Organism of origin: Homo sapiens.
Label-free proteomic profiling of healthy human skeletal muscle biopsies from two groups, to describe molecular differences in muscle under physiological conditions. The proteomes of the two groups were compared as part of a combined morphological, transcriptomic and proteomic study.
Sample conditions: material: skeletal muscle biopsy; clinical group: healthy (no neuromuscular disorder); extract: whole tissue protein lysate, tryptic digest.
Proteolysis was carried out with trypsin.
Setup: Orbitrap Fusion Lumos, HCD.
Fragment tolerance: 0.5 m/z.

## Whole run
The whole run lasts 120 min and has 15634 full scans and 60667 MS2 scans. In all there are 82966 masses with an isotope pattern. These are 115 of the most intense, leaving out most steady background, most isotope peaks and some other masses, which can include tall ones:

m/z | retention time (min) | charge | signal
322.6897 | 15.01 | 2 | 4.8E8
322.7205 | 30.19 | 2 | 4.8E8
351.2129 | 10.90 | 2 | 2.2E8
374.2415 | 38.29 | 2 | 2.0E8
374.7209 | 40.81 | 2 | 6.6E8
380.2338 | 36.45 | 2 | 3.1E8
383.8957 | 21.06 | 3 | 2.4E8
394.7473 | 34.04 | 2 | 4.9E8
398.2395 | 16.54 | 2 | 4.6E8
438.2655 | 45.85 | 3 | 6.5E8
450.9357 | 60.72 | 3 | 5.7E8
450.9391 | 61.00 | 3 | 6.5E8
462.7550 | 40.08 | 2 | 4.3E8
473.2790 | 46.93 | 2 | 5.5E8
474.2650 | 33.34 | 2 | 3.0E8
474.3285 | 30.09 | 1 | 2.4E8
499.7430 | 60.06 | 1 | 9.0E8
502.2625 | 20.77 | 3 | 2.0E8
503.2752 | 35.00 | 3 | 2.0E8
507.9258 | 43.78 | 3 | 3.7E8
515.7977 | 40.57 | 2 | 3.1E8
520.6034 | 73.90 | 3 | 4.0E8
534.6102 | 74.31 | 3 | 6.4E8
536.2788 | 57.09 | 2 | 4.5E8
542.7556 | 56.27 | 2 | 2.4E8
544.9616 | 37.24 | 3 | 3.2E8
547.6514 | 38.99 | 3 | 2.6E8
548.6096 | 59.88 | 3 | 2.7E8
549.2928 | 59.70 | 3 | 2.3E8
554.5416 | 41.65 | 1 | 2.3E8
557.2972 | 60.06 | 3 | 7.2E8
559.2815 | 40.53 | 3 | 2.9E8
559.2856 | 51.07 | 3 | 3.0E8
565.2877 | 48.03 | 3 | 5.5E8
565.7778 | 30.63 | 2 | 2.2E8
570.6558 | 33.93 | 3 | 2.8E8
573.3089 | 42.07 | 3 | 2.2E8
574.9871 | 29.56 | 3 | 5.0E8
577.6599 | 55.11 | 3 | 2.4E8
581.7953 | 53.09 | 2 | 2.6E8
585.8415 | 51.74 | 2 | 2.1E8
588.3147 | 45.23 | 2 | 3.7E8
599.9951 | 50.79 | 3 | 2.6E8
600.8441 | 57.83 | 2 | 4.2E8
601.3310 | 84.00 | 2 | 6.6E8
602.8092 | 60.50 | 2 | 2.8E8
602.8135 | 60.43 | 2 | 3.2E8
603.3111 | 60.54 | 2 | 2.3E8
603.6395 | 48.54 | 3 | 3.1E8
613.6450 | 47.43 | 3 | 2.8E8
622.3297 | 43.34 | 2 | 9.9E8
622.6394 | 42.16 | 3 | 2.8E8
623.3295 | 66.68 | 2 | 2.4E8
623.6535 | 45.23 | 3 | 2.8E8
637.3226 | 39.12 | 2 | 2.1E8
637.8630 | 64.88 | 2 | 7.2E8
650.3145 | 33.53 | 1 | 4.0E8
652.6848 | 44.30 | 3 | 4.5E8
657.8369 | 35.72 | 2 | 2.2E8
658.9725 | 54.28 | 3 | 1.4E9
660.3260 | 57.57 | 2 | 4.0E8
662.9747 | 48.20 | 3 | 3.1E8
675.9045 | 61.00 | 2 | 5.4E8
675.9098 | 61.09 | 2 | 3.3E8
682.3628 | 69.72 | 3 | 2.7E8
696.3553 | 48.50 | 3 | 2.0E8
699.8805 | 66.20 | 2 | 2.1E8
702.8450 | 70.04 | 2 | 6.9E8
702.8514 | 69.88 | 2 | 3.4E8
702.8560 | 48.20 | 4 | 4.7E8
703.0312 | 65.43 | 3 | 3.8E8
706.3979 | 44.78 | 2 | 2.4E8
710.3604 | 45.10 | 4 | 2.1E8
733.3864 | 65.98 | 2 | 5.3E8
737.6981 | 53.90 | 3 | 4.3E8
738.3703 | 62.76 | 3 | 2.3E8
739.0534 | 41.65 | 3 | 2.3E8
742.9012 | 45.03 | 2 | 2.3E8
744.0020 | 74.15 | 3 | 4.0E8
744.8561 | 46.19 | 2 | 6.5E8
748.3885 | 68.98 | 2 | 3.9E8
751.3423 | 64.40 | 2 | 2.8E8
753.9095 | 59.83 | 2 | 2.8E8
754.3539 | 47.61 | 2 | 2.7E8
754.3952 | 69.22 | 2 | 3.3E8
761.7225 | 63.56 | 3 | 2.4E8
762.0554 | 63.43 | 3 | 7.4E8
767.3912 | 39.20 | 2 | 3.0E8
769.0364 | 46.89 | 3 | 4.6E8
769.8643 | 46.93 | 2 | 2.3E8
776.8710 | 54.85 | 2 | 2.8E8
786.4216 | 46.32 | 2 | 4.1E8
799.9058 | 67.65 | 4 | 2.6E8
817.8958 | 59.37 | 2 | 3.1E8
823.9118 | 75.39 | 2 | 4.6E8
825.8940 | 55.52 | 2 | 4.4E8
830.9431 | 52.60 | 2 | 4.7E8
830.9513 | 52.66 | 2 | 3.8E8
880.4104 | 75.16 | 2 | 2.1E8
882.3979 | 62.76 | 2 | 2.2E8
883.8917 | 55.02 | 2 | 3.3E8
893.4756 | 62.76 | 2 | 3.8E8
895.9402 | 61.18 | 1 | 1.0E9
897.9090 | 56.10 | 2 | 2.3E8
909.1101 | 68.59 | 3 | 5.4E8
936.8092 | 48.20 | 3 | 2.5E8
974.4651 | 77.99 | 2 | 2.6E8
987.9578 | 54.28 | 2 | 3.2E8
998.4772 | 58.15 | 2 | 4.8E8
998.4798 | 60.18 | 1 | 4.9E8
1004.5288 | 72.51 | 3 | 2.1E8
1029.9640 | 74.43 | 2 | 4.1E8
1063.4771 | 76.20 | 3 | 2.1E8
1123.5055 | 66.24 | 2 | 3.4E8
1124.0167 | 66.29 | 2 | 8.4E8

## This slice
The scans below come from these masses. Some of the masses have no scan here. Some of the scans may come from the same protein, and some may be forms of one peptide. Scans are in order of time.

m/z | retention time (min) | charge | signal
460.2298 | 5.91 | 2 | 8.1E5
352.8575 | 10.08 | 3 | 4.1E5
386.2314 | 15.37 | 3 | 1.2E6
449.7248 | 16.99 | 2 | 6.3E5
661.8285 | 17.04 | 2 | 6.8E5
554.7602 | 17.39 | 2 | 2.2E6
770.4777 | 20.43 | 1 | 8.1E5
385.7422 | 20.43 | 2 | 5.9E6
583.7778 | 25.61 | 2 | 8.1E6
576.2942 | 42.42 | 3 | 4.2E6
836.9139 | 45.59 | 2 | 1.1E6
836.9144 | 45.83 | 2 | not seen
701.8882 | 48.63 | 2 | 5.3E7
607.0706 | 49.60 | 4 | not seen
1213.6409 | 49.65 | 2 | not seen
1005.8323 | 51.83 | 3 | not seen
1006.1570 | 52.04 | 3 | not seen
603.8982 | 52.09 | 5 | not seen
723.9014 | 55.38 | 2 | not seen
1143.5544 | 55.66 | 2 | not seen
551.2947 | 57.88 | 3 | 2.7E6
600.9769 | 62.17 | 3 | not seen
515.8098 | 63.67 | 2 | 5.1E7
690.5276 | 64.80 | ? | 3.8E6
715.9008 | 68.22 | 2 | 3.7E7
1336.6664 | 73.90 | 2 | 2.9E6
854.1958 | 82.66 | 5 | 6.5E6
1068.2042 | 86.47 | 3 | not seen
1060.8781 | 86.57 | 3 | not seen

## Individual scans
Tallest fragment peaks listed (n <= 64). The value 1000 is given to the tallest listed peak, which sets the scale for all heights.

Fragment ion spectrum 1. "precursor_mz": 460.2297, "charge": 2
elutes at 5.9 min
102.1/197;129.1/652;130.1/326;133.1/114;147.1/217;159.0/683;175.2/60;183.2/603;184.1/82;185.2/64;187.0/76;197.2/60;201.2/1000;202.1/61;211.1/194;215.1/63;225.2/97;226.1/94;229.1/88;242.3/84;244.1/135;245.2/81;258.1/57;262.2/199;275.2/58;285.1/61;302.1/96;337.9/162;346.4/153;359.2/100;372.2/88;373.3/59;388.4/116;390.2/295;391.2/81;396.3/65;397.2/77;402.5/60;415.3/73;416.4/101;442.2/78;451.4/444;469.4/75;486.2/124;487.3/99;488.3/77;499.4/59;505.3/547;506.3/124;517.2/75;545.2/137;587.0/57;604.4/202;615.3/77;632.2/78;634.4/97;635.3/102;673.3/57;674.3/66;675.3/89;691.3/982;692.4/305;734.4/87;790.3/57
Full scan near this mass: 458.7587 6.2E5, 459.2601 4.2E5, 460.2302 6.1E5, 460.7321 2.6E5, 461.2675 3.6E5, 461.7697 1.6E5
Marked peaks:
- 147.1: y1 +K
- 262.2: y2 +D
- 390.2: y3 +K
- 505.3: y4 +D
- 691.3: y5 +W
- 346.4: y5 2+
- 229.1: b2 +EV
- 415.3: b3 +W
- 129.1: y1-H2O
- 673.3: y5-H2O
- 674.3: y5-NH3
- 211.1: b2-H2O
- 397.2: b3-H2O
- 102.1: a1
- 201.2: a2
- 451.4: parent-H2O 2+
- 159.0: W immonium
- 391.2: y3 iso1
- 506.3: y4 iso1
- 692.4: y5 iso1
Suggested sequence: EVWDKDK (high, 99%)
Source protein: Nebulin (NEB, P20929)

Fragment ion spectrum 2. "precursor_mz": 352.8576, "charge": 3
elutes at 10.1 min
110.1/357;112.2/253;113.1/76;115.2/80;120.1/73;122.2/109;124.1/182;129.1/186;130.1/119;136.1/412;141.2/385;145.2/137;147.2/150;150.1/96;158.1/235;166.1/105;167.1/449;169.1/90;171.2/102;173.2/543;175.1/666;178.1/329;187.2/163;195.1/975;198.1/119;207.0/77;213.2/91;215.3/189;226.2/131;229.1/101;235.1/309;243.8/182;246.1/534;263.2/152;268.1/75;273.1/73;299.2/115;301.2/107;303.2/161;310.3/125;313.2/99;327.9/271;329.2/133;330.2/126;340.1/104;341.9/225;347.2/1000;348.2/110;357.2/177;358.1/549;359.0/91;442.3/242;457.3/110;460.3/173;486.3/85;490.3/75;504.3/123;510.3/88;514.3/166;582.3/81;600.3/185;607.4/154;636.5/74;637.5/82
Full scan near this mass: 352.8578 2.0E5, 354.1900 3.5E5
Marked peaks:
- 175.1: y1 +R
- 246.1: y2 +A
- 347.2: y3 +T
- 460.3: y4 +L
- 600.3: y6 +GT[Dehydrated]
- 195.1: b2 +GH
- 358.1: b3 +Y
- 457.3: b4 +V
- 514.3: b5 +G
- 299.2: b6 2+ +T[Dehydrated]
- 158.1: y1-NH3
- 329.2: y3-H2O
- 340.1: b3-H2O
- 167.1: a2
- 229.1: y2-NH3 or b4 2+
- 110.1: H immonium
- 136.1: Y immonium
- 359.0: b3 iso1
Suggested sequence: GHYVGT[Dehydrated]LTAR (fairly high, 90%)
Source protein: Nebulin (NEB, P20929)

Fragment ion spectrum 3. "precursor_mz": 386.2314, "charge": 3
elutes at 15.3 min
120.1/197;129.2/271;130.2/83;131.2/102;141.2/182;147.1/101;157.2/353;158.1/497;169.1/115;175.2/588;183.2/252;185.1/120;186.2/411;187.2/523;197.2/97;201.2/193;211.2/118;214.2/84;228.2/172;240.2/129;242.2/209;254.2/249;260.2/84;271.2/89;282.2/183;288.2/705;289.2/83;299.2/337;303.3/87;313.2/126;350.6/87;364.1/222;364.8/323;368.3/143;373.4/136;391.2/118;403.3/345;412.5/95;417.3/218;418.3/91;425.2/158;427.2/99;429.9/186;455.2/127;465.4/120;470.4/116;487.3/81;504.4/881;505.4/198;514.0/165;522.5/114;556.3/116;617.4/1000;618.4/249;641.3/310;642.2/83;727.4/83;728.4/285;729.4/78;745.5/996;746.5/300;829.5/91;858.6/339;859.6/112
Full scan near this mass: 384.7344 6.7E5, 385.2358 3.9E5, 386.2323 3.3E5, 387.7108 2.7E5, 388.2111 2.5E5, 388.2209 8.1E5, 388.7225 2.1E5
Marked peaks:
- 175.2: y1 +R
- 303.3: y2 +K
- 417.3: y3 +N
- 504.4: y4 +S
- 617.4: y5 +I
- 745.5: y6 +Q
- 373.4: y6 2+
- 858.6: y7 +L
- 429.9: y7 2+
- 465.4: y8 2+ +A
- 522.5: y9 2+ +N
- 228.2: b2 +IN
- 299.2: b3 +A
- 157.2: y1-H2O
- 158.1: y1-NH3
- 487.3: y4-NH3
- 211.2: b2-NH3
- 282.2: b3-NH3
- 505.4: y4 iso1
- 618.4: y5 iso1
- 746.5: y6 iso1
- 859.6: y7 iso1
Suggested sequence: INALQISNKR (high, 99%)
Source protein: Nebulin (NEB, P20929)

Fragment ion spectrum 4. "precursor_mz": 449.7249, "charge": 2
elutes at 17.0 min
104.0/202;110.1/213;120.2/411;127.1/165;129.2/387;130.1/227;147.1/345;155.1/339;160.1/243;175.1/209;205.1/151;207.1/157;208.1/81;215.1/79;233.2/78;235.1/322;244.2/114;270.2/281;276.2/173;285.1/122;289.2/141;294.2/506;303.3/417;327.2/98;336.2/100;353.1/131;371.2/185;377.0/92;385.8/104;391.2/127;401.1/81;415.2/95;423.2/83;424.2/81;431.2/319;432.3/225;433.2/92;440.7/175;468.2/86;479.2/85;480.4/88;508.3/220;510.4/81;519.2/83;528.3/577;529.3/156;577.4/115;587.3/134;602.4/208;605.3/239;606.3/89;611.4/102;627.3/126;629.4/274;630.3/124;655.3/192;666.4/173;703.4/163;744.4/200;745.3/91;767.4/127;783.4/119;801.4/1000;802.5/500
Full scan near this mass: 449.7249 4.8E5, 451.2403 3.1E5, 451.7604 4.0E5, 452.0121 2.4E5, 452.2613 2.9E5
Marked peaks:
- 147.1: y1 +K
- 294.2: y2 +F
- 431.2: y3 +H
- 528.3: y4 +P
- 629.4: y5 +T
- 744.4: y6 +D
- 801.4: y7 +G
- 155.1: b2 +PG
- 270.2: b3 +D
- 371.2: b4 +T
- 468.2: b5 +P
- 605.3: b6 +H
- 303.3: b6 2+
- 129.2: y1-H2O
- 276.2: y2-H2O
- 783.4: y7-H2O
- 353.1: b4-H2O
- 587.3: b6-H2O
- 127.1: a2
- 440.7: parent-H2O 2+
- 110.1: H immonium
- 120.2: F immonium
- 529.3: y4 iso1
- 606.3: b6 iso1
- 630.3: y5 iso1
- 745.3: y6 iso1
- 802.5: y7 iso1
Suggested sequence: PGDTPHFK (high, 99%)
Source protein: Nebulin (NEB, P20929)

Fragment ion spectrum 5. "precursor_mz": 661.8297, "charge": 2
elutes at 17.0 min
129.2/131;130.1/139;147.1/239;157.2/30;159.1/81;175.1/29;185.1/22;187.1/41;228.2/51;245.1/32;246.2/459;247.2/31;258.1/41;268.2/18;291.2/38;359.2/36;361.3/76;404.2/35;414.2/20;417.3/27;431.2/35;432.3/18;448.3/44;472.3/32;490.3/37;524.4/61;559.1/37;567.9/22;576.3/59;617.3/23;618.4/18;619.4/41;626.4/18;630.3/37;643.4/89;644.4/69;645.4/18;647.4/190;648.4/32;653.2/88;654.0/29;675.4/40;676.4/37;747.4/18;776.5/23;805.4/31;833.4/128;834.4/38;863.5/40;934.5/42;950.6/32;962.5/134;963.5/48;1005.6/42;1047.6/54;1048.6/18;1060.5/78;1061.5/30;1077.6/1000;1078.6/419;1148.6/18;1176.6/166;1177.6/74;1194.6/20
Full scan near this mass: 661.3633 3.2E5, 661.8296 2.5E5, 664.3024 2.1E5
Marked peaks:
- 147.1: y1 +K
- 246.2: y2 +V
- 361.3: y3 +D
- 490.3: y4 +E
- 747.4: y6 +AW
- 448.3: b3 +RYQ
- 576.3: b4 +Q
- 647.4: b5 +A
- 833.4: b6 +W
- 962.5: b7 +E
- 1077.6: b8 +D
- 1176.6: b9 +V
- 130.1: y1-NH3
- 228.2: y2-H2O
- 472.3: y4-H2O
- 431.2: b3-NH3
- 630.3: b5-NH3
- 1060.5: b8-NH3
- 619.4: a5
- 934.5: a7
- 129.2: a1 or y1-H2O
- 653.2: parent-H2O 2+
- 159.1: W immonium
- 648.4: b5 iso1
- 834.4: b6 iso1
- 963.5: b7 iso1
- 1061.5: b8-NH3 iso1
- 1078.6: b8 iso1
- 1177.6: b9 iso1
Suggested sequence: RYQQAWEDVK (high, 99%)
Source protein: Nebulin (NEB, P20929)

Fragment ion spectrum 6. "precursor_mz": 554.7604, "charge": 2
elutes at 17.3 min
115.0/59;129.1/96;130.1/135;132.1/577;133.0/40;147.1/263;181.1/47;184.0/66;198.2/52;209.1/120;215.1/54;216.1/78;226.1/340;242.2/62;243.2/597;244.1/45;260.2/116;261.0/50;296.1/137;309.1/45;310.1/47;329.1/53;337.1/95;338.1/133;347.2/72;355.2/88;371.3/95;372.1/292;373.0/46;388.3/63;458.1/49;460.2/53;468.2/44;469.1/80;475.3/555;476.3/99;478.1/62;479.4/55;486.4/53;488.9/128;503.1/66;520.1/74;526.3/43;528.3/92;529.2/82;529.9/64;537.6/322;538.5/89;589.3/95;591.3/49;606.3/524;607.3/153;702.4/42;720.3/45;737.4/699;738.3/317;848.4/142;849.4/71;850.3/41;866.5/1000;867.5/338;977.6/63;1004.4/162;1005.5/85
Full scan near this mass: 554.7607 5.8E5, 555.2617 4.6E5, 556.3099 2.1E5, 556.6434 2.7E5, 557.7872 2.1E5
Marked peaks:
- 147.1: y1 +K
- 260.2: y2 +I
- 388.3: y3 +Q
- 475.3: y4 +S
- 606.3: y5 +M
- 737.4: y6 +M
- 866.5: y7 +E
- 243.2: b2 +NQ
- 372.1: b3 +E
- 503.1: b4 +M
- 129.1: y1-H2O
- 130.1: y1-NH3
- 242.2: y2-H2O
- 371.3: y3-NH3
- 589.3: y5-NH3
- 720.3: y6-NH3
- 848.4: y7-H2O
- 488.9: y8-H2O 2+
- 226.1: b2-NH3
- 355.2: b3-NH3
- 215.1: a2
- 373.0: b3 iso1
- 476.3: y4 iso1
- 607.3: y5 iso1
- 738.3: y6 iso1
- 867.5: y7 iso1
Suggested sequence: NQEMMSQIK (high, 99%)
Source protein: Nebulin (NEB, P20929)

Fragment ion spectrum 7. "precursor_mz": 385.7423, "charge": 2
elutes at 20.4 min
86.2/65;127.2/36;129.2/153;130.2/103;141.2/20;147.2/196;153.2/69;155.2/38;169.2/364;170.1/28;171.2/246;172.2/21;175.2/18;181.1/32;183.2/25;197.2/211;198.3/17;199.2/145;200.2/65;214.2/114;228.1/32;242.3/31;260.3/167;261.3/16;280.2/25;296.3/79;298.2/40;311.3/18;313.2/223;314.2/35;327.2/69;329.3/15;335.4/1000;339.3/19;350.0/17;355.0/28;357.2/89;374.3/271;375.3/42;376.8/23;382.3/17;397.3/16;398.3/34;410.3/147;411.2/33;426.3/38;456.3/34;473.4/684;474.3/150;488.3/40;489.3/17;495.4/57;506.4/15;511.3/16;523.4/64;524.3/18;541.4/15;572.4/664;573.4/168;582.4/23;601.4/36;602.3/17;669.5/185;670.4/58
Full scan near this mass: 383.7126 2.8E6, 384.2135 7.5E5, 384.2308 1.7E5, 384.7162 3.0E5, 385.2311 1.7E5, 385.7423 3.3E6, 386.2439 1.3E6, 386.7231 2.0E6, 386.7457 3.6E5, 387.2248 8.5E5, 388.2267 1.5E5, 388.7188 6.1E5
Marked peaks:
- 147.2: y1 +K
- 260.3: y2 +L
- 374.3: y3 +N
- 473.4: y4 +V
- 572.4: y5 +V
- 669.5: y6 +P
- 335.4: y6 2+
- 199.2: b2 +TP
- 298.2: b3 +V
- 397.3: b4 +V
- 511.3: b5 +N
- 129.2: y1-H2O
- 242.3: y2-H2O
- 357.2: y3-NH3
- 456.3: y4-NH3
- 181.1: b2-H2O
- 280.2: b3-H2O
- 171.2: a2
- 376.8: parent-H2O 2+
- 86.2: L/I immonium
- 375.3: y3 iso1
- 474.3: y4 iso1
- 573.4: y5 iso1
- 670.4: y6 iso1
Suggested sequence: TPVVNLK (high, 99%)
Source protein: Nebulin (NEB, P20929)

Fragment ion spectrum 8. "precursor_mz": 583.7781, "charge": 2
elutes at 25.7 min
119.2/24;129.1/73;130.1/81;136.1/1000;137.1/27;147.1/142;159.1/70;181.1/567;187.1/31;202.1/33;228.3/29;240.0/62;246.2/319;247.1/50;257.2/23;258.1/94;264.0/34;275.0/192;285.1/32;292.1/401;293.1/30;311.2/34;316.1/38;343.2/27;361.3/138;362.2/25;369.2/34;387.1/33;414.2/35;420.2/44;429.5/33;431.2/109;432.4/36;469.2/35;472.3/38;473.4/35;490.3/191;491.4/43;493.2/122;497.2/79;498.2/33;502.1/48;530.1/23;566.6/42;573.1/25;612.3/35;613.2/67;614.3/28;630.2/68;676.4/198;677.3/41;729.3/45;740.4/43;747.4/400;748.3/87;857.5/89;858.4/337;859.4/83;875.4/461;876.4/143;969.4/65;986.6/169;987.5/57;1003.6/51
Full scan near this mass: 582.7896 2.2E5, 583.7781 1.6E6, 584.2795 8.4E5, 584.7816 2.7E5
Relative to scan 5, this peptide measures about 156.10 Da lighter. The peaks in common include that scan's y1, y2, y3, y4 and y6. Shifted by that mass: scan 5's b3 to 292.1 (b2 here), b4 to 420.2 (b3 here), b6 to 677.3 (b5 here).
Marked peaks:
- 147.1: y1 +K
- 246.2: y2 +V
- 361.3: y3 +D
- 490.3: y4 +E
- 676.4: y5 +W
- 747.4: y6 +A
- 875.4: y7 +Q
- 1003.6: y8 +Q
- 292.1: b2 +YQ
- 420.2: b3 +Q
- 677.3: b5 +AW
- 129.1: y1-H2O
- 130.1: y1-NH3
- 228.3: y2-H2O
- 343.2: y3-H2O
- 472.3: y4-H2O
- 858.4: y7-NH3
- 986.6: y8-NH3
- 493.2: y8-H2O 2+
- 275.0: b2-NH3
- 159.1: W immonium
- 362.2: y3 iso1
- 491.4: y4 iso1
- 748.3: y6 iso1
- 859.4: y7-NH3 iso1
- 876.4: y7 iso1
- 987.5: y8-NH3 iso1
Suggested sequence: YQQAWEDVK (high, 99%)
Source protein: Nebulin (NEB, P20929)

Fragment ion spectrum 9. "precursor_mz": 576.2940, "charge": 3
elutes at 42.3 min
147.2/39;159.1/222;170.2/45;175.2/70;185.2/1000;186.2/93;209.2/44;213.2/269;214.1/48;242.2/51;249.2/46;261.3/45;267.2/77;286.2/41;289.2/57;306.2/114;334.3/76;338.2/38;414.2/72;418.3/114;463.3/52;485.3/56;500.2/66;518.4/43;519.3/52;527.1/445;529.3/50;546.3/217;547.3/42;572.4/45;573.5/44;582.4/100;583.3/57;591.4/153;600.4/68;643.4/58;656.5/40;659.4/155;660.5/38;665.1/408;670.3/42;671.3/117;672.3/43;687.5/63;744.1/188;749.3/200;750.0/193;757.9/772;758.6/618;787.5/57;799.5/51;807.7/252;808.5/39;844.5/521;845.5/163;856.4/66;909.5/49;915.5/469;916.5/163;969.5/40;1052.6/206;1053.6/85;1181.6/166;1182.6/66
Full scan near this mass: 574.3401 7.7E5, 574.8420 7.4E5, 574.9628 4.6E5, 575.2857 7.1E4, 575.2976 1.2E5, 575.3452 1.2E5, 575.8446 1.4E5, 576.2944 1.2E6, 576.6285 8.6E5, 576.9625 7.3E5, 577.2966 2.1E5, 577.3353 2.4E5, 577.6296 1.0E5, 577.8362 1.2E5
Marked peaks:
- 175.2: y1 +R
- 418.3: y3 +NE
- 659.4: y5 +IQ
- 787.5: y6 +Q
- 844.5: y7 +G
- 915.5: y8 +A
- 1052.6: y9 +H
- 527.1: y9 2+
- 665.1: y11 2+ +FE
- 757.9: y12 2+ +W
- 807.7: y13 2+ +V
- 213.2: b2 +LV
- 286.2: y2-H2O
- 185.2: a2
- 546.3: y4 or b4
- 582.4: b10-H2O 2+ or y10-H2O 2+
- 591.4: y10 2+ or b10 2+
- 1181.6: y10 or b10
- 159.1: W immonium
- 660.5: y5 iso1
- 845.5: y7 iso1
- 916.5: y8 iso1
- 1053.6: y9 iso1
Suggested sequence: LVWFEHAGQIQNER (high, 99%)
Source protein: Nebulin (NEB, P20929)

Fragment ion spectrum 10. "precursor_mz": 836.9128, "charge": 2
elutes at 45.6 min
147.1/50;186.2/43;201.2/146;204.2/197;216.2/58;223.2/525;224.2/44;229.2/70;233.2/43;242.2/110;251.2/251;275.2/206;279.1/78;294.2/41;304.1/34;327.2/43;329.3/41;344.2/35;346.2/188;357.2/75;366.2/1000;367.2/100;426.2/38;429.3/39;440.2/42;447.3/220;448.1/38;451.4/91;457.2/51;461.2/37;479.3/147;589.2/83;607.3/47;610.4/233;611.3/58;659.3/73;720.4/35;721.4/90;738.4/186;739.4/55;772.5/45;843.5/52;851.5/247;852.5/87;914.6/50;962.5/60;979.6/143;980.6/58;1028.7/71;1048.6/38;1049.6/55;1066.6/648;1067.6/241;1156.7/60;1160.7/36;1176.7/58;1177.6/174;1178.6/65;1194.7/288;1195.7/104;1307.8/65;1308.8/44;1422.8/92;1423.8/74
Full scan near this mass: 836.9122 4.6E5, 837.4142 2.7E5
Marked peaks:
- 147.1: y1 +K
- 204.2: y2 +G
- 275.2: y3 +A
- 346.2: y4 +A
- 447.3: y5 +T
- 610.4: y6 +Y
- 738.4: y7 +Q
- 851.5: y8 +L
- 426.2: y8 2+
- 979.6: y9 +Q
- 1066.6: y10 +S
- 1194.7: y11 +Q
- 1307.8: y12 +L
- 1422.8: y13 +D
- 251.2: b2 +SY
- 366.2: b3 +D
- 479.3: b4 +L
- 607.3: b5 +Q
- 186.2: y2-H2O
- 329.3: y4-NH3
- 429.3: y5-H2O
- 720.4: y7-H2O
- 721.4: y7-NH3
- 962.5: y9-NH3
- 1048.6: y10-H2O
- 1049.6: y10-NH3
- 1176.7: y11-H2O
- 1177.6: y11-NH3
- 233.2: b2-H2O
- 461.2: b4-H2O
- 223.2: a2
- 451.4: a4
- 589.2: b5-H2O or y11-H2O 2+
- 367.2: b3 iso1
- 448.1: y5 iso1
- 611.3: y6 iso1
- 739.4: y7 iso1
- 852.5: y8 iso1
- 980.6: y9 iso1
- 1067.6: y10 iso1
- 1178.6: y11-NH3 iso1
- 1195.7: y11 iso1
- 1308.8: y12 iso1
- 1423.8: y13 iso1
Suggested sequence: SYDLQSQLQYTAAGK (high, 99%)
Source protein: Nebulin (NEB, P20929)

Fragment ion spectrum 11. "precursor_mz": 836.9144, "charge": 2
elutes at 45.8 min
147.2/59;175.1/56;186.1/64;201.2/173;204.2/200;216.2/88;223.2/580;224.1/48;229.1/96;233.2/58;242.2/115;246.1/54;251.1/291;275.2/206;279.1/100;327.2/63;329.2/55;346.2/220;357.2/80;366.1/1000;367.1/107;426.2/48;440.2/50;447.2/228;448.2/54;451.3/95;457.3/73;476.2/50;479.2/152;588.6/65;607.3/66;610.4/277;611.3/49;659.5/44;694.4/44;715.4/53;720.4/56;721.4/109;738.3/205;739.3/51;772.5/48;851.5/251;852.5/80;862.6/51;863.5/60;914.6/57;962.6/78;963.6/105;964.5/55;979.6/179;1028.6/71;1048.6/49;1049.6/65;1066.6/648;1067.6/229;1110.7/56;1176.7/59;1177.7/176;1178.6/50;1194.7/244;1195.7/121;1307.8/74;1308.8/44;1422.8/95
Same precursor as scan 10 and at about the same time. Shared peaks include that scan's y7, y8, y8 2+, y9, y10, y11, y12 and y13.
Marked peaks:
- 147.2: y1 +K
- 204.2: y2 +G
- 275.2: y3 +A
- 346.2: y4 +A
- 447.2: y5 +T
- 610.4: y6 +Y
- 738.3: y7 +Q
- 851.5: y8 +L
- 426.2: y8 2+
- 979.6: y9 +Q
- 1066.6: y10 +S
- 1194.7: y11 +Q
- 1307.8: y12 +L
- 1422.8: y13 +D
- 251.1: b2 +SY
- 366.1: b3 +D
- 479.2: b4 +L
- 607.3: b5 +Q
- 694.4: b6 +S
- 186.1: y2-H2O
- 329.2: y4-NH3
- 720.4: y7-H2O
- 721.4: y7-NH3
- 962.6: y9-NH3
- 1048.6: y10-H2O
- 1049.6: y10-NH3
- 1176.7: y11-H2O
- 1177.7: y11-NH3
- 233.2: b2-H2O
- 223.2: a2
- 451.3: a4
- 367.1: b3 iso1
- 448.2: y5 iso1
- 611.3: y6 iso1
- 739.3: y7 iso1
- 852.5: y8 iso1
- 1067.6: y10 iso1
- 1178.6: y11-NH3 iso1
- 1195.7: y11 iso1
- 1308.8: y12 iso1
Suggested sequence: SYDLQSQLQYTAAGK (high, 99%)
Source protein: Nebulin (NEB, P20929)

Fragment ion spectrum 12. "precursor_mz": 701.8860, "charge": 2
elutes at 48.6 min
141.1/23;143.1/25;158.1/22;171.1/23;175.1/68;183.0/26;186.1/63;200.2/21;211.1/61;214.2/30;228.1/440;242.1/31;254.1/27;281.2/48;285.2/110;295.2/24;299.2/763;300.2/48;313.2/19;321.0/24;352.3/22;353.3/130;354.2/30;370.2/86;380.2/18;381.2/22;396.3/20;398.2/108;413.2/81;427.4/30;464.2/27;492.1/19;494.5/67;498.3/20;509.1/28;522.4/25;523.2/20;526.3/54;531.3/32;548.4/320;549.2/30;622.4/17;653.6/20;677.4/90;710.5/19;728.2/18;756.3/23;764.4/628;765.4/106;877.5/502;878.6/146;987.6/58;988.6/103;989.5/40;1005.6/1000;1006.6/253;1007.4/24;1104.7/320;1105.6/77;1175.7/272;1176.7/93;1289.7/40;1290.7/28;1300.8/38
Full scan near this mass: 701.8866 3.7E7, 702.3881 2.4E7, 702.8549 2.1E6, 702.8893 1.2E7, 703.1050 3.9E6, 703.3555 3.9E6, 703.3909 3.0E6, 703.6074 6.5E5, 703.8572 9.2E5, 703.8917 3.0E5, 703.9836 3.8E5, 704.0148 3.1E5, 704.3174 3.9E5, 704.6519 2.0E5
Marked peaks:
- 175.1: y1 +R
- 548.4: y4 +PLY
- 677.4: y5 +E
- 764.4: y6 +S
- 877.5: y7 +I
- 1005.6: y8 +Q
- 1104.7: y9 +V
- 1175.7: y10 +A
- 1289.7: y11 +N
- 228.1: b2 +IN
- 299.2: b3 +A
- 398.2: b4 +V
- 526.3: b5 +Q
- 158.1: y1-NH3
- 531.3: y4-NH3
- 987.6: y8-H2O
- 988.6: y8-NH3
- 211.1: b2-NH3
- 281.2: b3-H2O
- 380.2: b4-H2O
- 381.2: b4-NH3
- 622.4: b6-NH3
- 200.2: a2
- 370.2: a4
- 498.3: a5
- 765.4: y6 iso1
- 878.6: y7 iso1
- 989.5: y8-NH3 iso1
- 1006.6: y8 iso1
- 1105.6: y9 iso1
- 1176.7: y10 iso1
- 1290.7: y11 iso1
Suggested sequence: INAVQISEPLYR (high, 99%)
Source protein: Nebulin (NEB, P20929)

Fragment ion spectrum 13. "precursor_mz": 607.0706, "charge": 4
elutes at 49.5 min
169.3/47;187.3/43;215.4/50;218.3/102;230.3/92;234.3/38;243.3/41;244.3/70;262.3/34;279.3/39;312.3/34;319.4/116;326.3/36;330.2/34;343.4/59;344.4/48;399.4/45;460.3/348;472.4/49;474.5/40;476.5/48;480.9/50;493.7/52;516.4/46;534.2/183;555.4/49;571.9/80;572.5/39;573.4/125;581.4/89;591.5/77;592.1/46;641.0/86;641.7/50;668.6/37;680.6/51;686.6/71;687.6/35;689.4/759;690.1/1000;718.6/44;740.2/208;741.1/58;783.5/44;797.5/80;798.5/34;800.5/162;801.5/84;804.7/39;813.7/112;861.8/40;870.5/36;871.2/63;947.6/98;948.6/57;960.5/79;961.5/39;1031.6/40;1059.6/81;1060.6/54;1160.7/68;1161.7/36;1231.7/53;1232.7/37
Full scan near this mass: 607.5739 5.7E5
Marked peaks:
- 218.3: y2 +AK
- 319.4: y3 +T
- 581.4: y5 +YV
- 476.5: y8 2+ +RVD
- 534.2: y9 2+ +D
- 591.5: y10 2+ +D
- 641.0: y11 2+ +V
- 689.4: y12 2+ +P
- 460.3: y12 3+
- 740.2: y13 2+ +T
- 813.7: y14 2+ +F
- 870.5: y15 2+ +N
- 230.3: b2 +TK
- 343.4: b3 +I
- 472.4: b4 +E
- 686.6: b6 +TL
- 800.5: b7 +N
- 947.6: b8 +F
- 474.5: b8 2+
- 326.3: b3-NH3
- 555.4: b5-H2O
- 668.6: b6-H2O
- 783.5: b7-NH3
- 573.4: b5 or b10 2+
- 687.6: b6 iso1
- 801.5: b7 iso1
- 948.6: b8 iso1
Suggested sequence: TKIETLNFTPVDDRVDYVTAK (high, 99%)
Source protein: Nebulin (NEB, P20929)

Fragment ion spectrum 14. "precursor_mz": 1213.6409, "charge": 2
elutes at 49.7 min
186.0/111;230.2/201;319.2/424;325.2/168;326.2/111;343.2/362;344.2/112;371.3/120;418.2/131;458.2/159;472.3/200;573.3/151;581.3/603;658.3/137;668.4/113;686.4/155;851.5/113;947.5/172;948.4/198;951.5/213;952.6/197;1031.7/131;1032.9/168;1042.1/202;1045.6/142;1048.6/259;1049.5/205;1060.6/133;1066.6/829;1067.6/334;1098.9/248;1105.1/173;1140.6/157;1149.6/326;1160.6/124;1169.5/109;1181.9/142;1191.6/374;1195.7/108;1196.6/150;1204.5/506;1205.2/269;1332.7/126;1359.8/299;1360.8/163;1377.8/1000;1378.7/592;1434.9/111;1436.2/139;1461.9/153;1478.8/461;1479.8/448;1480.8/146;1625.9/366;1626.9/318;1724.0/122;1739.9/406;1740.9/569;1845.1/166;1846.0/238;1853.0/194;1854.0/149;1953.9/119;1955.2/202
Marked peaks:
- 319.2: y3 +TAK
- 418.2: y4 +V
- 581.3: y5 +Y
- 951.5: y8 +RVD
- 1066.6: y9 +D
- 1377.8: y12 +PVD
- 1478.8: y13 +T
- 1625.9: y14 +F
- 1739.9: y15 +N
- 1853.0: y16 +L
- 1953.9: y17 +T
- 1042.1: y18 2+ +E
- 1098.9: y19 2+ +I
- 230.2: b2 +TK
- 343.2: b3 +I
- 472.3: b4 +E
- 573.3: b5 +T
- 686.4: b6 +L
- 947.5: b8 +NF
- 1048.6: b9 +T
- 1359.8: b12 +PVD
- 1845.1: b16
- 325.2: b3-H2O
- 668.4: b6-H2O
- 1031.7: b9-NH3
- 1204.5: parent-H2O 2+
- 1067.6: y9 iso1
- 1360.8: b12 iso1
- 1378.7: y12 iso1
- 1479.8: y13 iso1
- 1626.9: y14 iso1
- 1854.0: y16 iso1
Suggested sequence: TKIETLNFTPVDDRVDYVTAK at M+1 (fairly high, 95%); alternatively TKIETLN[Deamidated]FTPVDDRVDYVTAK (very low, 5%)
Source protein: Nebulin (NEB, P20929)

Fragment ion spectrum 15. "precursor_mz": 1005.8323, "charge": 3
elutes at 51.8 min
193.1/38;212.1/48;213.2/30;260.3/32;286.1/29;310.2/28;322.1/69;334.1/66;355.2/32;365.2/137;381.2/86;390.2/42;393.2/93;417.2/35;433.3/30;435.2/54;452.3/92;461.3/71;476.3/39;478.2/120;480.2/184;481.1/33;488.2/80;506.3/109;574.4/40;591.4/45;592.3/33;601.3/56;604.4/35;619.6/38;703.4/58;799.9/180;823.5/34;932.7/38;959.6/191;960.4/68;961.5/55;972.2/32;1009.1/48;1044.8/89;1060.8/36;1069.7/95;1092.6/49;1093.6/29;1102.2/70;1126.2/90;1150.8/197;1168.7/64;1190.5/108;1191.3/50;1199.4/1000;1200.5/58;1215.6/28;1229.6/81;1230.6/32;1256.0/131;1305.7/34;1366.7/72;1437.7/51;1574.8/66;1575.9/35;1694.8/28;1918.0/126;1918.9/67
Marked peaks:
- 260.3: y2 +LK
- 476.3: y4 +SE
- 604.4: y5 +Q
- 703.4: y6 +V
- 1092.6: y9 +C[Carbamidomethyl]ND
- 1229.6: y10 +H
- 1366.7: y11 +H
- 1437.7: y12 +A
- 1574.8: y13 +H
- 1918.0: y16 +PFV
- 959.6: y16 2+
- 1009.1: y17 2+ +V
- 1044.8: y18 2+ +A
- 1102.2: y19 2+ +D
- 1150.8: y20 2+ +P
- 1199.4: y21 2+ +P
- 799.9: y21 3+
- 1256.0: y22 2+ +L
- 393.2: b4
- 506.3: b5 +I
- 212.1: b3-H2O
- 488.2: b5-H2O
- 601.3: b6-H2O
- 365.2: a4
- 478.2: a5
- 591.4: a6
- 1190.5: y21-H2O 2+ or y21-NH3 2+
- 1093.6: y9 iso1
- 1230.6: y10 iso1
- 1575.9: y13 iso1
- 1918.9: y16 iso1
Suggested sequence: ATGYILPPDAVPFVHAHHC[Carbamidomethyl]NDVQSELK (high, 99%)
Source protein: Nebulin (NEB, P20929)

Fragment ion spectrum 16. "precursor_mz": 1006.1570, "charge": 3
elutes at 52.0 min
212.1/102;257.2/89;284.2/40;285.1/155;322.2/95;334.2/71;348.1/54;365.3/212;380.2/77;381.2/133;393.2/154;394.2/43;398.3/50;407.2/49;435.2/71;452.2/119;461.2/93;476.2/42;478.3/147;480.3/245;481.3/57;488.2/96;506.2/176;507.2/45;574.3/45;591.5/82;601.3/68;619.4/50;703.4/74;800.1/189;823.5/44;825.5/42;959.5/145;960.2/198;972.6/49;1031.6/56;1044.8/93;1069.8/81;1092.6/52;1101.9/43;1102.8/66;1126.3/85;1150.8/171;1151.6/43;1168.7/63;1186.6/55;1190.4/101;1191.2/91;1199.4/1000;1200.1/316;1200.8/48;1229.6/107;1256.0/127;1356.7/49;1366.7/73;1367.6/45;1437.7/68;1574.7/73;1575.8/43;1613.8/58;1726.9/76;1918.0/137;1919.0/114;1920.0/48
Marked peaks:
- 476.2: y4
- 703.4: y6 +VQ
- 1092.6: y9 +C[Carbamidomethyl]ND
- 1229.6: y10 +H
- 1366.7: y11 +H
- 1437.7: y12 +A
- 1574.7: y13 +H
- 1918.0: y16 +PFV
- 959.5: y16 2+
- 1044.8: y18 2+ +AV
- 1101.9: y19 2+ +D
- 1150.8: y20 2+ +P
- 1199.4: y21 2+ +P
- 800.1: y21 3+
- 1256.0: y22 2+ +L
- 393.2: b4
- 506.2: b5 +I
- 619.4: b6 +L
- 825.5: b16 2+
- 212.1: b3-H2O
- 488.2: b5-H2O
- 601.3: b6-H2O
- 365.3: a4
- 478.3: a5
- 591.5: a6
- 1190.4: y21-H2O 2+ or y21-NH3 2+
- 394.2: b4 iso1
- 507.2: b5 iso1
- 1367.6: y11 iso1
- 1575.8: y13 iso1
- 1919.0: y16 iso1
Suggested sequence: ATGYILPPDAVPFVHAHHC[Carbamidomethyl]NDVQSELK at M+1 (very low, 35%)
Source protein: Nebulin (NEB, P20929), if the peptide is right

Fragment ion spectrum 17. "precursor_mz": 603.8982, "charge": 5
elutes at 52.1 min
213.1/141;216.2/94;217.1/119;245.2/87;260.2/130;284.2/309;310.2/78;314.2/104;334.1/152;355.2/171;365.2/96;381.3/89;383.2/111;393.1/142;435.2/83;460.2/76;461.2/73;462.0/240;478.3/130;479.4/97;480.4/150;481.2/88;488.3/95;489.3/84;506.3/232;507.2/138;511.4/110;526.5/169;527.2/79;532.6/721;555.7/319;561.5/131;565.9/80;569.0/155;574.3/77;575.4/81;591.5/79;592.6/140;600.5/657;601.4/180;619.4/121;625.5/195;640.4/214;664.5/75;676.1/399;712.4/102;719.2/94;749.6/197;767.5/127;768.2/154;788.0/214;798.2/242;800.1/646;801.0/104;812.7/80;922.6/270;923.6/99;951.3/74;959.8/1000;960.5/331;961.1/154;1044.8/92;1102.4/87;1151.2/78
Same neutral mass as scan 15, at another charge and at about the same time. Recurring here: scan 15's b4, b5, y2, y16 2+, y18 2+, y19 2+ and y21 3+.
Marked peaks:
- 260.2: y2 +LK
- 788.0: y13 2+
- 959.8: y16 2+ +PFV
- 1044.8: y18 2+ +AV
- 1102.4: y19 2+ +D
- 800.1: y21 3+ +PP
- 393.1: b4
- 506.3: b5 +I
- 619.4: b6 +L
- 310.2: b6 2+
- 488.3: b5-H2O
- 712.4: b14-H2O 2+
- 478.3: a5
- 600.5: parent-H2O 5+
Suggested sequence: ATGYILPPDAVPFVHAHHC[Carbamidomethyl]NDVQSELK (fairly high, 90%)
Source protein: Nebulin (NEB, P20929)

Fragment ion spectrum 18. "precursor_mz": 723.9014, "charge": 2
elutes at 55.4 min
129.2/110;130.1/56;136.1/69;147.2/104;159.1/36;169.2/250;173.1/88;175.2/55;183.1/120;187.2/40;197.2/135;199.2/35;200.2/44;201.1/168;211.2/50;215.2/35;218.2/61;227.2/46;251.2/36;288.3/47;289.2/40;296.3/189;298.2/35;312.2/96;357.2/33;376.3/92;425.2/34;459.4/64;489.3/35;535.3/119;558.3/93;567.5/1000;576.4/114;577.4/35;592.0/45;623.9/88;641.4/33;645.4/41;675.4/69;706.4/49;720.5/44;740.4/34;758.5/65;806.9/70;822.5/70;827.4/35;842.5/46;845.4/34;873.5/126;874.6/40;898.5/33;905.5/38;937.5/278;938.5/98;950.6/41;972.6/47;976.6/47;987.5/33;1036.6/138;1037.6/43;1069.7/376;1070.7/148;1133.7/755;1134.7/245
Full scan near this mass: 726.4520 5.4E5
Marked peaks:
- 147.2: y1 +K
- 218.2: y2 +A
- 289.2: y3 +A
- 376.3: y4 +S
- 489.3: y5 +I
- 576.4: y6 +S
- 675.4: y7 +V
- 822.5: y8 +M[Oxidation]
- 937.5: y9 +D
- 1036.6: y10 +V
- 1133.7: y11 +P
- 567.5: y11 2+
- 623.9: y12 2+ +I
- 201.1: b2 +IS
- 129.2: y1-H2O
- 200.2: y2-H2O
- 183.1: b2-H2O
- 296.3: b3-H2O
- 173.1: a2
- 558.3: y6-H2O or y11-H2O 2+
- 577.4: y6 iso1
- 938.5: y9 iso1
- 1037.6: y10 iso1
- 1134.7: y11 iso1
Suggested sequence: ISIPVDM[Oxidation]VSISAAK (high, 99%)
Source protein: Nebulin (NEB, P20929)

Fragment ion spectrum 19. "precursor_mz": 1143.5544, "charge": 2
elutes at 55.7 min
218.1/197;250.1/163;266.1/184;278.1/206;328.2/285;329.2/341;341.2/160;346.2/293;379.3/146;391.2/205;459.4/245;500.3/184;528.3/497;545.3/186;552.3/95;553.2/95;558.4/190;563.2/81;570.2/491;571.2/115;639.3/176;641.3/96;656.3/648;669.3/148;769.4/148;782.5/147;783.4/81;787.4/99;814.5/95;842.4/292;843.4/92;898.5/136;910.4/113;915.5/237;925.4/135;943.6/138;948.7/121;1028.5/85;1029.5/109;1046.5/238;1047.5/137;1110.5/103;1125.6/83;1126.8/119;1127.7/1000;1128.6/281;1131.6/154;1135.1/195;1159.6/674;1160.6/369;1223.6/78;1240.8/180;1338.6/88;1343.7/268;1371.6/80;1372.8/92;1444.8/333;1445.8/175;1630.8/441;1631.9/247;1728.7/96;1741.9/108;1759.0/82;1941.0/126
Marked peaks:
- 218.1: y2 +AK
- 346.2: y3 +Q
- 459.4: y4 +I
- 558.4: y5 +V
- 787.4: y7 +ND
- 915.5: y8 +Q
- 1127.7: y10 +PD
- 1240.8: y11 +L
- 1343.7: y12 +C
- 1444.8: y13 +T
- 1630.8: y14 +W
- 1759.0: y15 +Q
- 948.7: y16 2+ +H
- 278.1: b2 +NY
- 391.2: b3 +L
- 528.3: b4 +H
- 656.3: b5 +Q
- 842.4: b6 +W
- 943.6: b7 +T
- 1046.5: b8 +C
- 1159.6: b9 +L
- 1371.6: b11 +PD
- 1728.7: b14 +QND
- 1941.0: b16 +VI
- 328.2: y3-H2O
- 769.4: y7-H2O
- 898.5: y8-NH3
- 1110.5: y10-NH3
- 1223.6: y11-NH3
- 1741.9: y15-NH3
- 639.3: b5-NH3
- 925.4: b7-H2O
- 1028.5: b8-H2O
- 1029.5: b8-NH3
- 250.1: a2
- 500.3: a4
- 814.5: a6
- 1131.6: a9
- 843.4: b6 iso1
- 1047.5: b8 iso1
- 1128.6: y10 iso1
- 1160.6: b9 iso1
- 1445.8: y13 iso1
- 1631.9: y14 iso1
Suggested sequence: NYLHQWTCLPDQNDVIQAK (high, 99%)
Source protein: Nebulin (NEB, P20929)

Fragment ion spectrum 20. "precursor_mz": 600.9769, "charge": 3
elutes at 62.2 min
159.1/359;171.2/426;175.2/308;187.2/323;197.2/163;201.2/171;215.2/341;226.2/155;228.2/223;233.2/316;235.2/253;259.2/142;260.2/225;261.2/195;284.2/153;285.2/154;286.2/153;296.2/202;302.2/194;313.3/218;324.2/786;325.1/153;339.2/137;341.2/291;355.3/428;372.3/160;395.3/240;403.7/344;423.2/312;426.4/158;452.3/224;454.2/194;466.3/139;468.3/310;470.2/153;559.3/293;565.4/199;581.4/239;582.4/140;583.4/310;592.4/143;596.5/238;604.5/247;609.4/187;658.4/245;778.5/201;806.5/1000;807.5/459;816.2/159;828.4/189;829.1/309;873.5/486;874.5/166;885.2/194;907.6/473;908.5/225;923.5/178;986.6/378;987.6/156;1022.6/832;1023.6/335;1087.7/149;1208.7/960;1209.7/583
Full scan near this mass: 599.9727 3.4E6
Marked peaks:
- 355.3: y3 +HAK
- 468.3: y4 +L
- 581.4: y5 +I
- 806.5: y7 +PQ
- 907.6: y8 +T
- 454.2: y8 2+
- 1022.6: y9 +D
- 1208.7: y10 +W
- 816.2: y13 2+ +C[Carbamidomethyl]YV
- 171.2: b2 +IG
- 828.4: b14 2+
- 201.2: y2-NH3
- 313.3: b3-H2O
- 658.4: b11-H2O 2+
- 565.4: a5
- 403.7: y7 2+ or y10 3+
- 159.1: W immonium
- 807.5: y7 iso1
- 908.5: y8 iso1
- 1023.6: y9 iso1
- 1209.7: y10 iso1
Suggested sequence: IGC[Carbamidomethyl]YVWDTPQILHAK (high, 99%)
Source protein: Nebulin (NEB, P20929)

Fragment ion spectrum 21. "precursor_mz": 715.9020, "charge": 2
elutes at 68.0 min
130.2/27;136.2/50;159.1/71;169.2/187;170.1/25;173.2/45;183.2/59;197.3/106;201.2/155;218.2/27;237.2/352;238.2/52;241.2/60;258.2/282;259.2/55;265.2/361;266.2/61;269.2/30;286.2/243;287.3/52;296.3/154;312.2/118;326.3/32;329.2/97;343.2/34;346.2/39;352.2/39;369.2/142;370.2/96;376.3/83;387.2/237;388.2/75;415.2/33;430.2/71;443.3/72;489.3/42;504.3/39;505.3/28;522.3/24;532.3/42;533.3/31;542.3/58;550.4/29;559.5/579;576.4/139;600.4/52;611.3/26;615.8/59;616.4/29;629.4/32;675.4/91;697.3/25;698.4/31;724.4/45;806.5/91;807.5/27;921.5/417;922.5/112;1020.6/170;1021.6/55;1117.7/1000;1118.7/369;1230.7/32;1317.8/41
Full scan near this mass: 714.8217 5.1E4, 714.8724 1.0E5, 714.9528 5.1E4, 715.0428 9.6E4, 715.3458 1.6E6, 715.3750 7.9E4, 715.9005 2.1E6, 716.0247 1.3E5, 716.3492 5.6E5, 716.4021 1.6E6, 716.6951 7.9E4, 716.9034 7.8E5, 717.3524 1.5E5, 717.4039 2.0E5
Relative to scan 18, this peptide measures about 16.00 Da lighter. Recurring here: that scan's b2, y2, y4, y5, y6 and y7. Moved by the same mass, divided by the ion's charge: that scan's y8 to 806.5, y9 to 921.5, y10 to 1020.6, y11 to 1117.7, y11 2+ to 559.5.
Marked peaks:
- 218.2: y2 +AK
- 376.3: y4 +SA
- 489.3: y5 +I
- 576.4: y6 +S
- 675.4: y7 +V
- 806.5: y8 +M
- 921.5: y9 +D
- 1020.6: y10 +V
- 1117.7: y11 +P
- 559.5: y11 2+
- 1230.7: y12 +I
- 615.8: y12 2+
- 1317.8: y13 +S
- 201.2: b2 +IS
- 130.2: y1-NH3
- 329.2: y7-H2O 2+
- 183.2: b2-H2O
- 296.3: b3-H2O
- 173.2: a2
- 286.2: a3
- 807.5: y8 iso1
- 922.5: y9 iso1
- 1021.6: y10 iso1
- 1118.7: y11 iso1
Suggested sequence: ISIPVDMVSISAAK (high, 99%)
Source protein: Nebulin (NEB, P20929)

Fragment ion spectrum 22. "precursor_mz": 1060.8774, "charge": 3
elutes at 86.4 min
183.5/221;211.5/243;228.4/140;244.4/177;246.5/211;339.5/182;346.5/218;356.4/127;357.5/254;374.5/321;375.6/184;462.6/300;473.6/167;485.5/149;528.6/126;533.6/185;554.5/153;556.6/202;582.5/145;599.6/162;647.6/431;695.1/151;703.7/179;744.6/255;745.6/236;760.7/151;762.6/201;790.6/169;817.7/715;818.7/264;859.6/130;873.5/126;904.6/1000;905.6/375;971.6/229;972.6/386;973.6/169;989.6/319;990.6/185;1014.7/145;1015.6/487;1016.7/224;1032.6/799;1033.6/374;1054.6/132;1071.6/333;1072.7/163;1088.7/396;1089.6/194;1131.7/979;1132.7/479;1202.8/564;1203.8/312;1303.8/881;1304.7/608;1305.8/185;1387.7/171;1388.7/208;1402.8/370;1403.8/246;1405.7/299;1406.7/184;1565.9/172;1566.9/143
Marked peaks:
- 462.6: y4
- 647.6: y6 +NA
- 760.7: y7 +I
- 817.7: y8 +G
- 904.6: y9 +S
- 1032.6: y10 +Q
- 1131.7: y11 +V
- 1202.8: y12 +A
- 1303.8: y13 +T
- 1402.8: y14 +V
- 1565.9: y15 +Y
- 762.6: b6
- 989.6: b8 +NL
- 1088.7: b9 +V
- 1405.7: b12 +TDT
- 703.7: b12 2+
- 1014.7: y10-H2O
- 1015.6: y10-NH3
- 859.6: b7-NH3
- 971.6: b8-H2O
- 972.6: b8-NH3
- 1071.6: b9-NH3
- 1387.7: b12-H2O
- 1388.7: b12-NH3
- 818.7: y8 iso1
- 905.6: y9 iso1
- 973.6: b8-NH3 iso1
- 990.6: b8 iso1
- 1016.7: y10-NH3 iso1
- 1033.6: y10 iso1
- 1072.7: b9-NH3 iso1
- 1089.6: b9 iso1
- 1132.7: y11 iso1
- 1203.8: y12 iso1
- 1406.7: b12 iso1
- 1566.9: y15 iso1
Suggested sequence: ENLQNYNLVTDTPLYVTAVQSGINASEVK (high, 99%)
Source protein: Nebulin (NEB, P20929)

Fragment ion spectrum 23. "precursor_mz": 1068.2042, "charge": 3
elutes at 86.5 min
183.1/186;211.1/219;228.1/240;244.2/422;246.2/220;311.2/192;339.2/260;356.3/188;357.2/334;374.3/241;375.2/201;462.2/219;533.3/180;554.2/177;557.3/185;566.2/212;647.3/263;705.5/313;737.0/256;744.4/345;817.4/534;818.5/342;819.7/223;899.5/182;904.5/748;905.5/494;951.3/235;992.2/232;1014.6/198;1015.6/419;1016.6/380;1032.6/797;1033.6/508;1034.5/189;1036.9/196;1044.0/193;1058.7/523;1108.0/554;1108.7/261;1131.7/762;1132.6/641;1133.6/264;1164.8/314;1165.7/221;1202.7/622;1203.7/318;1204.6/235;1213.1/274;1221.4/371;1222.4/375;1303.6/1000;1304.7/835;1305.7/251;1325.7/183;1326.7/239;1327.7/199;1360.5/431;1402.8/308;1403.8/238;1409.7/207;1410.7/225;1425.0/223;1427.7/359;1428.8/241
Compared with scan 22, the neutral mass is about 21.98 Da heavier. Recurring here: that scan's y6, y8, y9, y10, y11, y12, y13 and y14. Shifted by that mass: that scan's b12 to 1427.7.
Marked peaks:
- 246.2: y2 +VK
- 375.2: y3 +E
- 462.2: y4 +S
- 533.3: y5 +A
- 647.3: y6 +N
- 817.4: y8 +GI
- 904.5: y9 +S
- 1032.6: y10 +Q
- 1131.7: y11 +V
- 1202.7: y12 +A
- 1303.6: y13 +T
- 1402.8: y14 +V
- 1108.0: y21 2+
- 1221.4: y23 2+ +NL
- 244.2: b2 +EN
- 357.2: b3 +L
- 1427.7: b12
- 1036.9: b18 2+
- 1222.4: b22 2+
- 228.1: y2-H2O
- 1014.6: y10-H2O
- 1015.6: y10-NH3
- 339.2: b3-H2O
- 744.4: b6-H2O
- 1409.7: b12-H2O
- 1410.7: b12-NH3
- 992.2: b17-H2O 2+
- 1326.7: b11 or b24-H2O 2+
- 818.5: y8 iso1
- 905.5: y9 iso1
- 1033.6: y10 iso1
- 1132.6: y11 iso1
- 1203.7: y12 iso1
- 1304.7: y13 iso1
- 1403.8: y14 iso1
- 1428.8: b12 iso1
Suggested sequence: ENLQNYNLVTDTPLYVTAVQSGINASEVK with a sodium ion in place of a proton (+21.982 Da); the site is not settled (fairly high, 90%)
Source protein: Nebulin (NEB, P20929)

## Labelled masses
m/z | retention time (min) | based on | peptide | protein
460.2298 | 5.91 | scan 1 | EVWDKDK | NEB
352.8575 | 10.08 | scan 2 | GHYVGT[Dehydrated]LTAR | NEB
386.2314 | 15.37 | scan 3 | INALQISNKR | NEB
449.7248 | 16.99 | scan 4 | PGDTPHFK | NEB
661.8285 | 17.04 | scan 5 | RYQQAWEDVK | NEB
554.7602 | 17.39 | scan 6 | NQEMMSQIK | NEB
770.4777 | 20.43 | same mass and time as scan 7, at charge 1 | TPVVNLK | NEB
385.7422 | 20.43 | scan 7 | TPVVNLK | NEB
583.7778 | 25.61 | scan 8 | YQQAWEDVK | NEB
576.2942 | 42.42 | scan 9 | LVWFEHAGQIQNER | NEB
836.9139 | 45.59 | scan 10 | SYDLQSQLQYTAAGK | NEB
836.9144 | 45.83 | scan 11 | SYDLQSQLQYTAAGK | NEB
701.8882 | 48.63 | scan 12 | INAVQISEPLYR | NEB
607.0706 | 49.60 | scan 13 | TKIETLNFTPVDDRVDYVTAK | NEB
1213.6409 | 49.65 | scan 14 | TKIETLNFTPVDDRVDYVTAK at M+1 | NEB
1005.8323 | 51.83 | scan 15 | ATGYILPPDAVPFVHAHHC[Carbamidomethyl]NDVQSELK | NEB
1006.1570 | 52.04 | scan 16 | ATGYILPPDAVPFVHAHHC[Carbamidomethyl]NDVQSELK at M+1 (only a guess) | NEB, if the peptide is right
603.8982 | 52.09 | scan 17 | ATGYILPPDAVPFVHAHHC[Carbamidomethyl]NDVQSELK | NEB
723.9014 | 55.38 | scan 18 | ISIPVDM[Oxidation]VSISAAK | NEB
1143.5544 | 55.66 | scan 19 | NYLHQWTCLPDQNDVIQAK | NEB
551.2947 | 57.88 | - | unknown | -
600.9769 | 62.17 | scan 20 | IGC[Carbamidomethyl]YVWDTPQILHAK | NEB
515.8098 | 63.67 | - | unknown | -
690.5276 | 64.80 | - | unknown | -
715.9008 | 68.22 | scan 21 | ISIPVDMVSISAAK | NEB
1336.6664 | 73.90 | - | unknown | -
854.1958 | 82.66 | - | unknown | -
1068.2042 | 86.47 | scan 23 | ENLQNYNLVTDTPLYVTAVQSGINASEVK + a sodium ion in place of a proton (+21.982 Da) (site open) | NEB
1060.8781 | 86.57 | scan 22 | ENLQNYNLVTDTPLYVTAVQSGINASEVK | NEB

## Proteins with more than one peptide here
- Scans 1, 2, 3, 4, 5, 6, 7, 8, 9, 10, 11, 12, 13, 14, 15, 17, 18, 19, 20, 21, 22 and 23: 17 peptides of Nebulin (NEB, P20929). These scans cover residues 4327-4345, 4414-4425, 4449-4467, 4544-4557, 5608-5614, 5641-5647, 5718-5727, 5850-5870, 5924-5950, 5974-5987, 6081-6089, 6310-6324, 6326-6369 and 6665-6672 of its 8525 residues. Scan 16 may belong here too.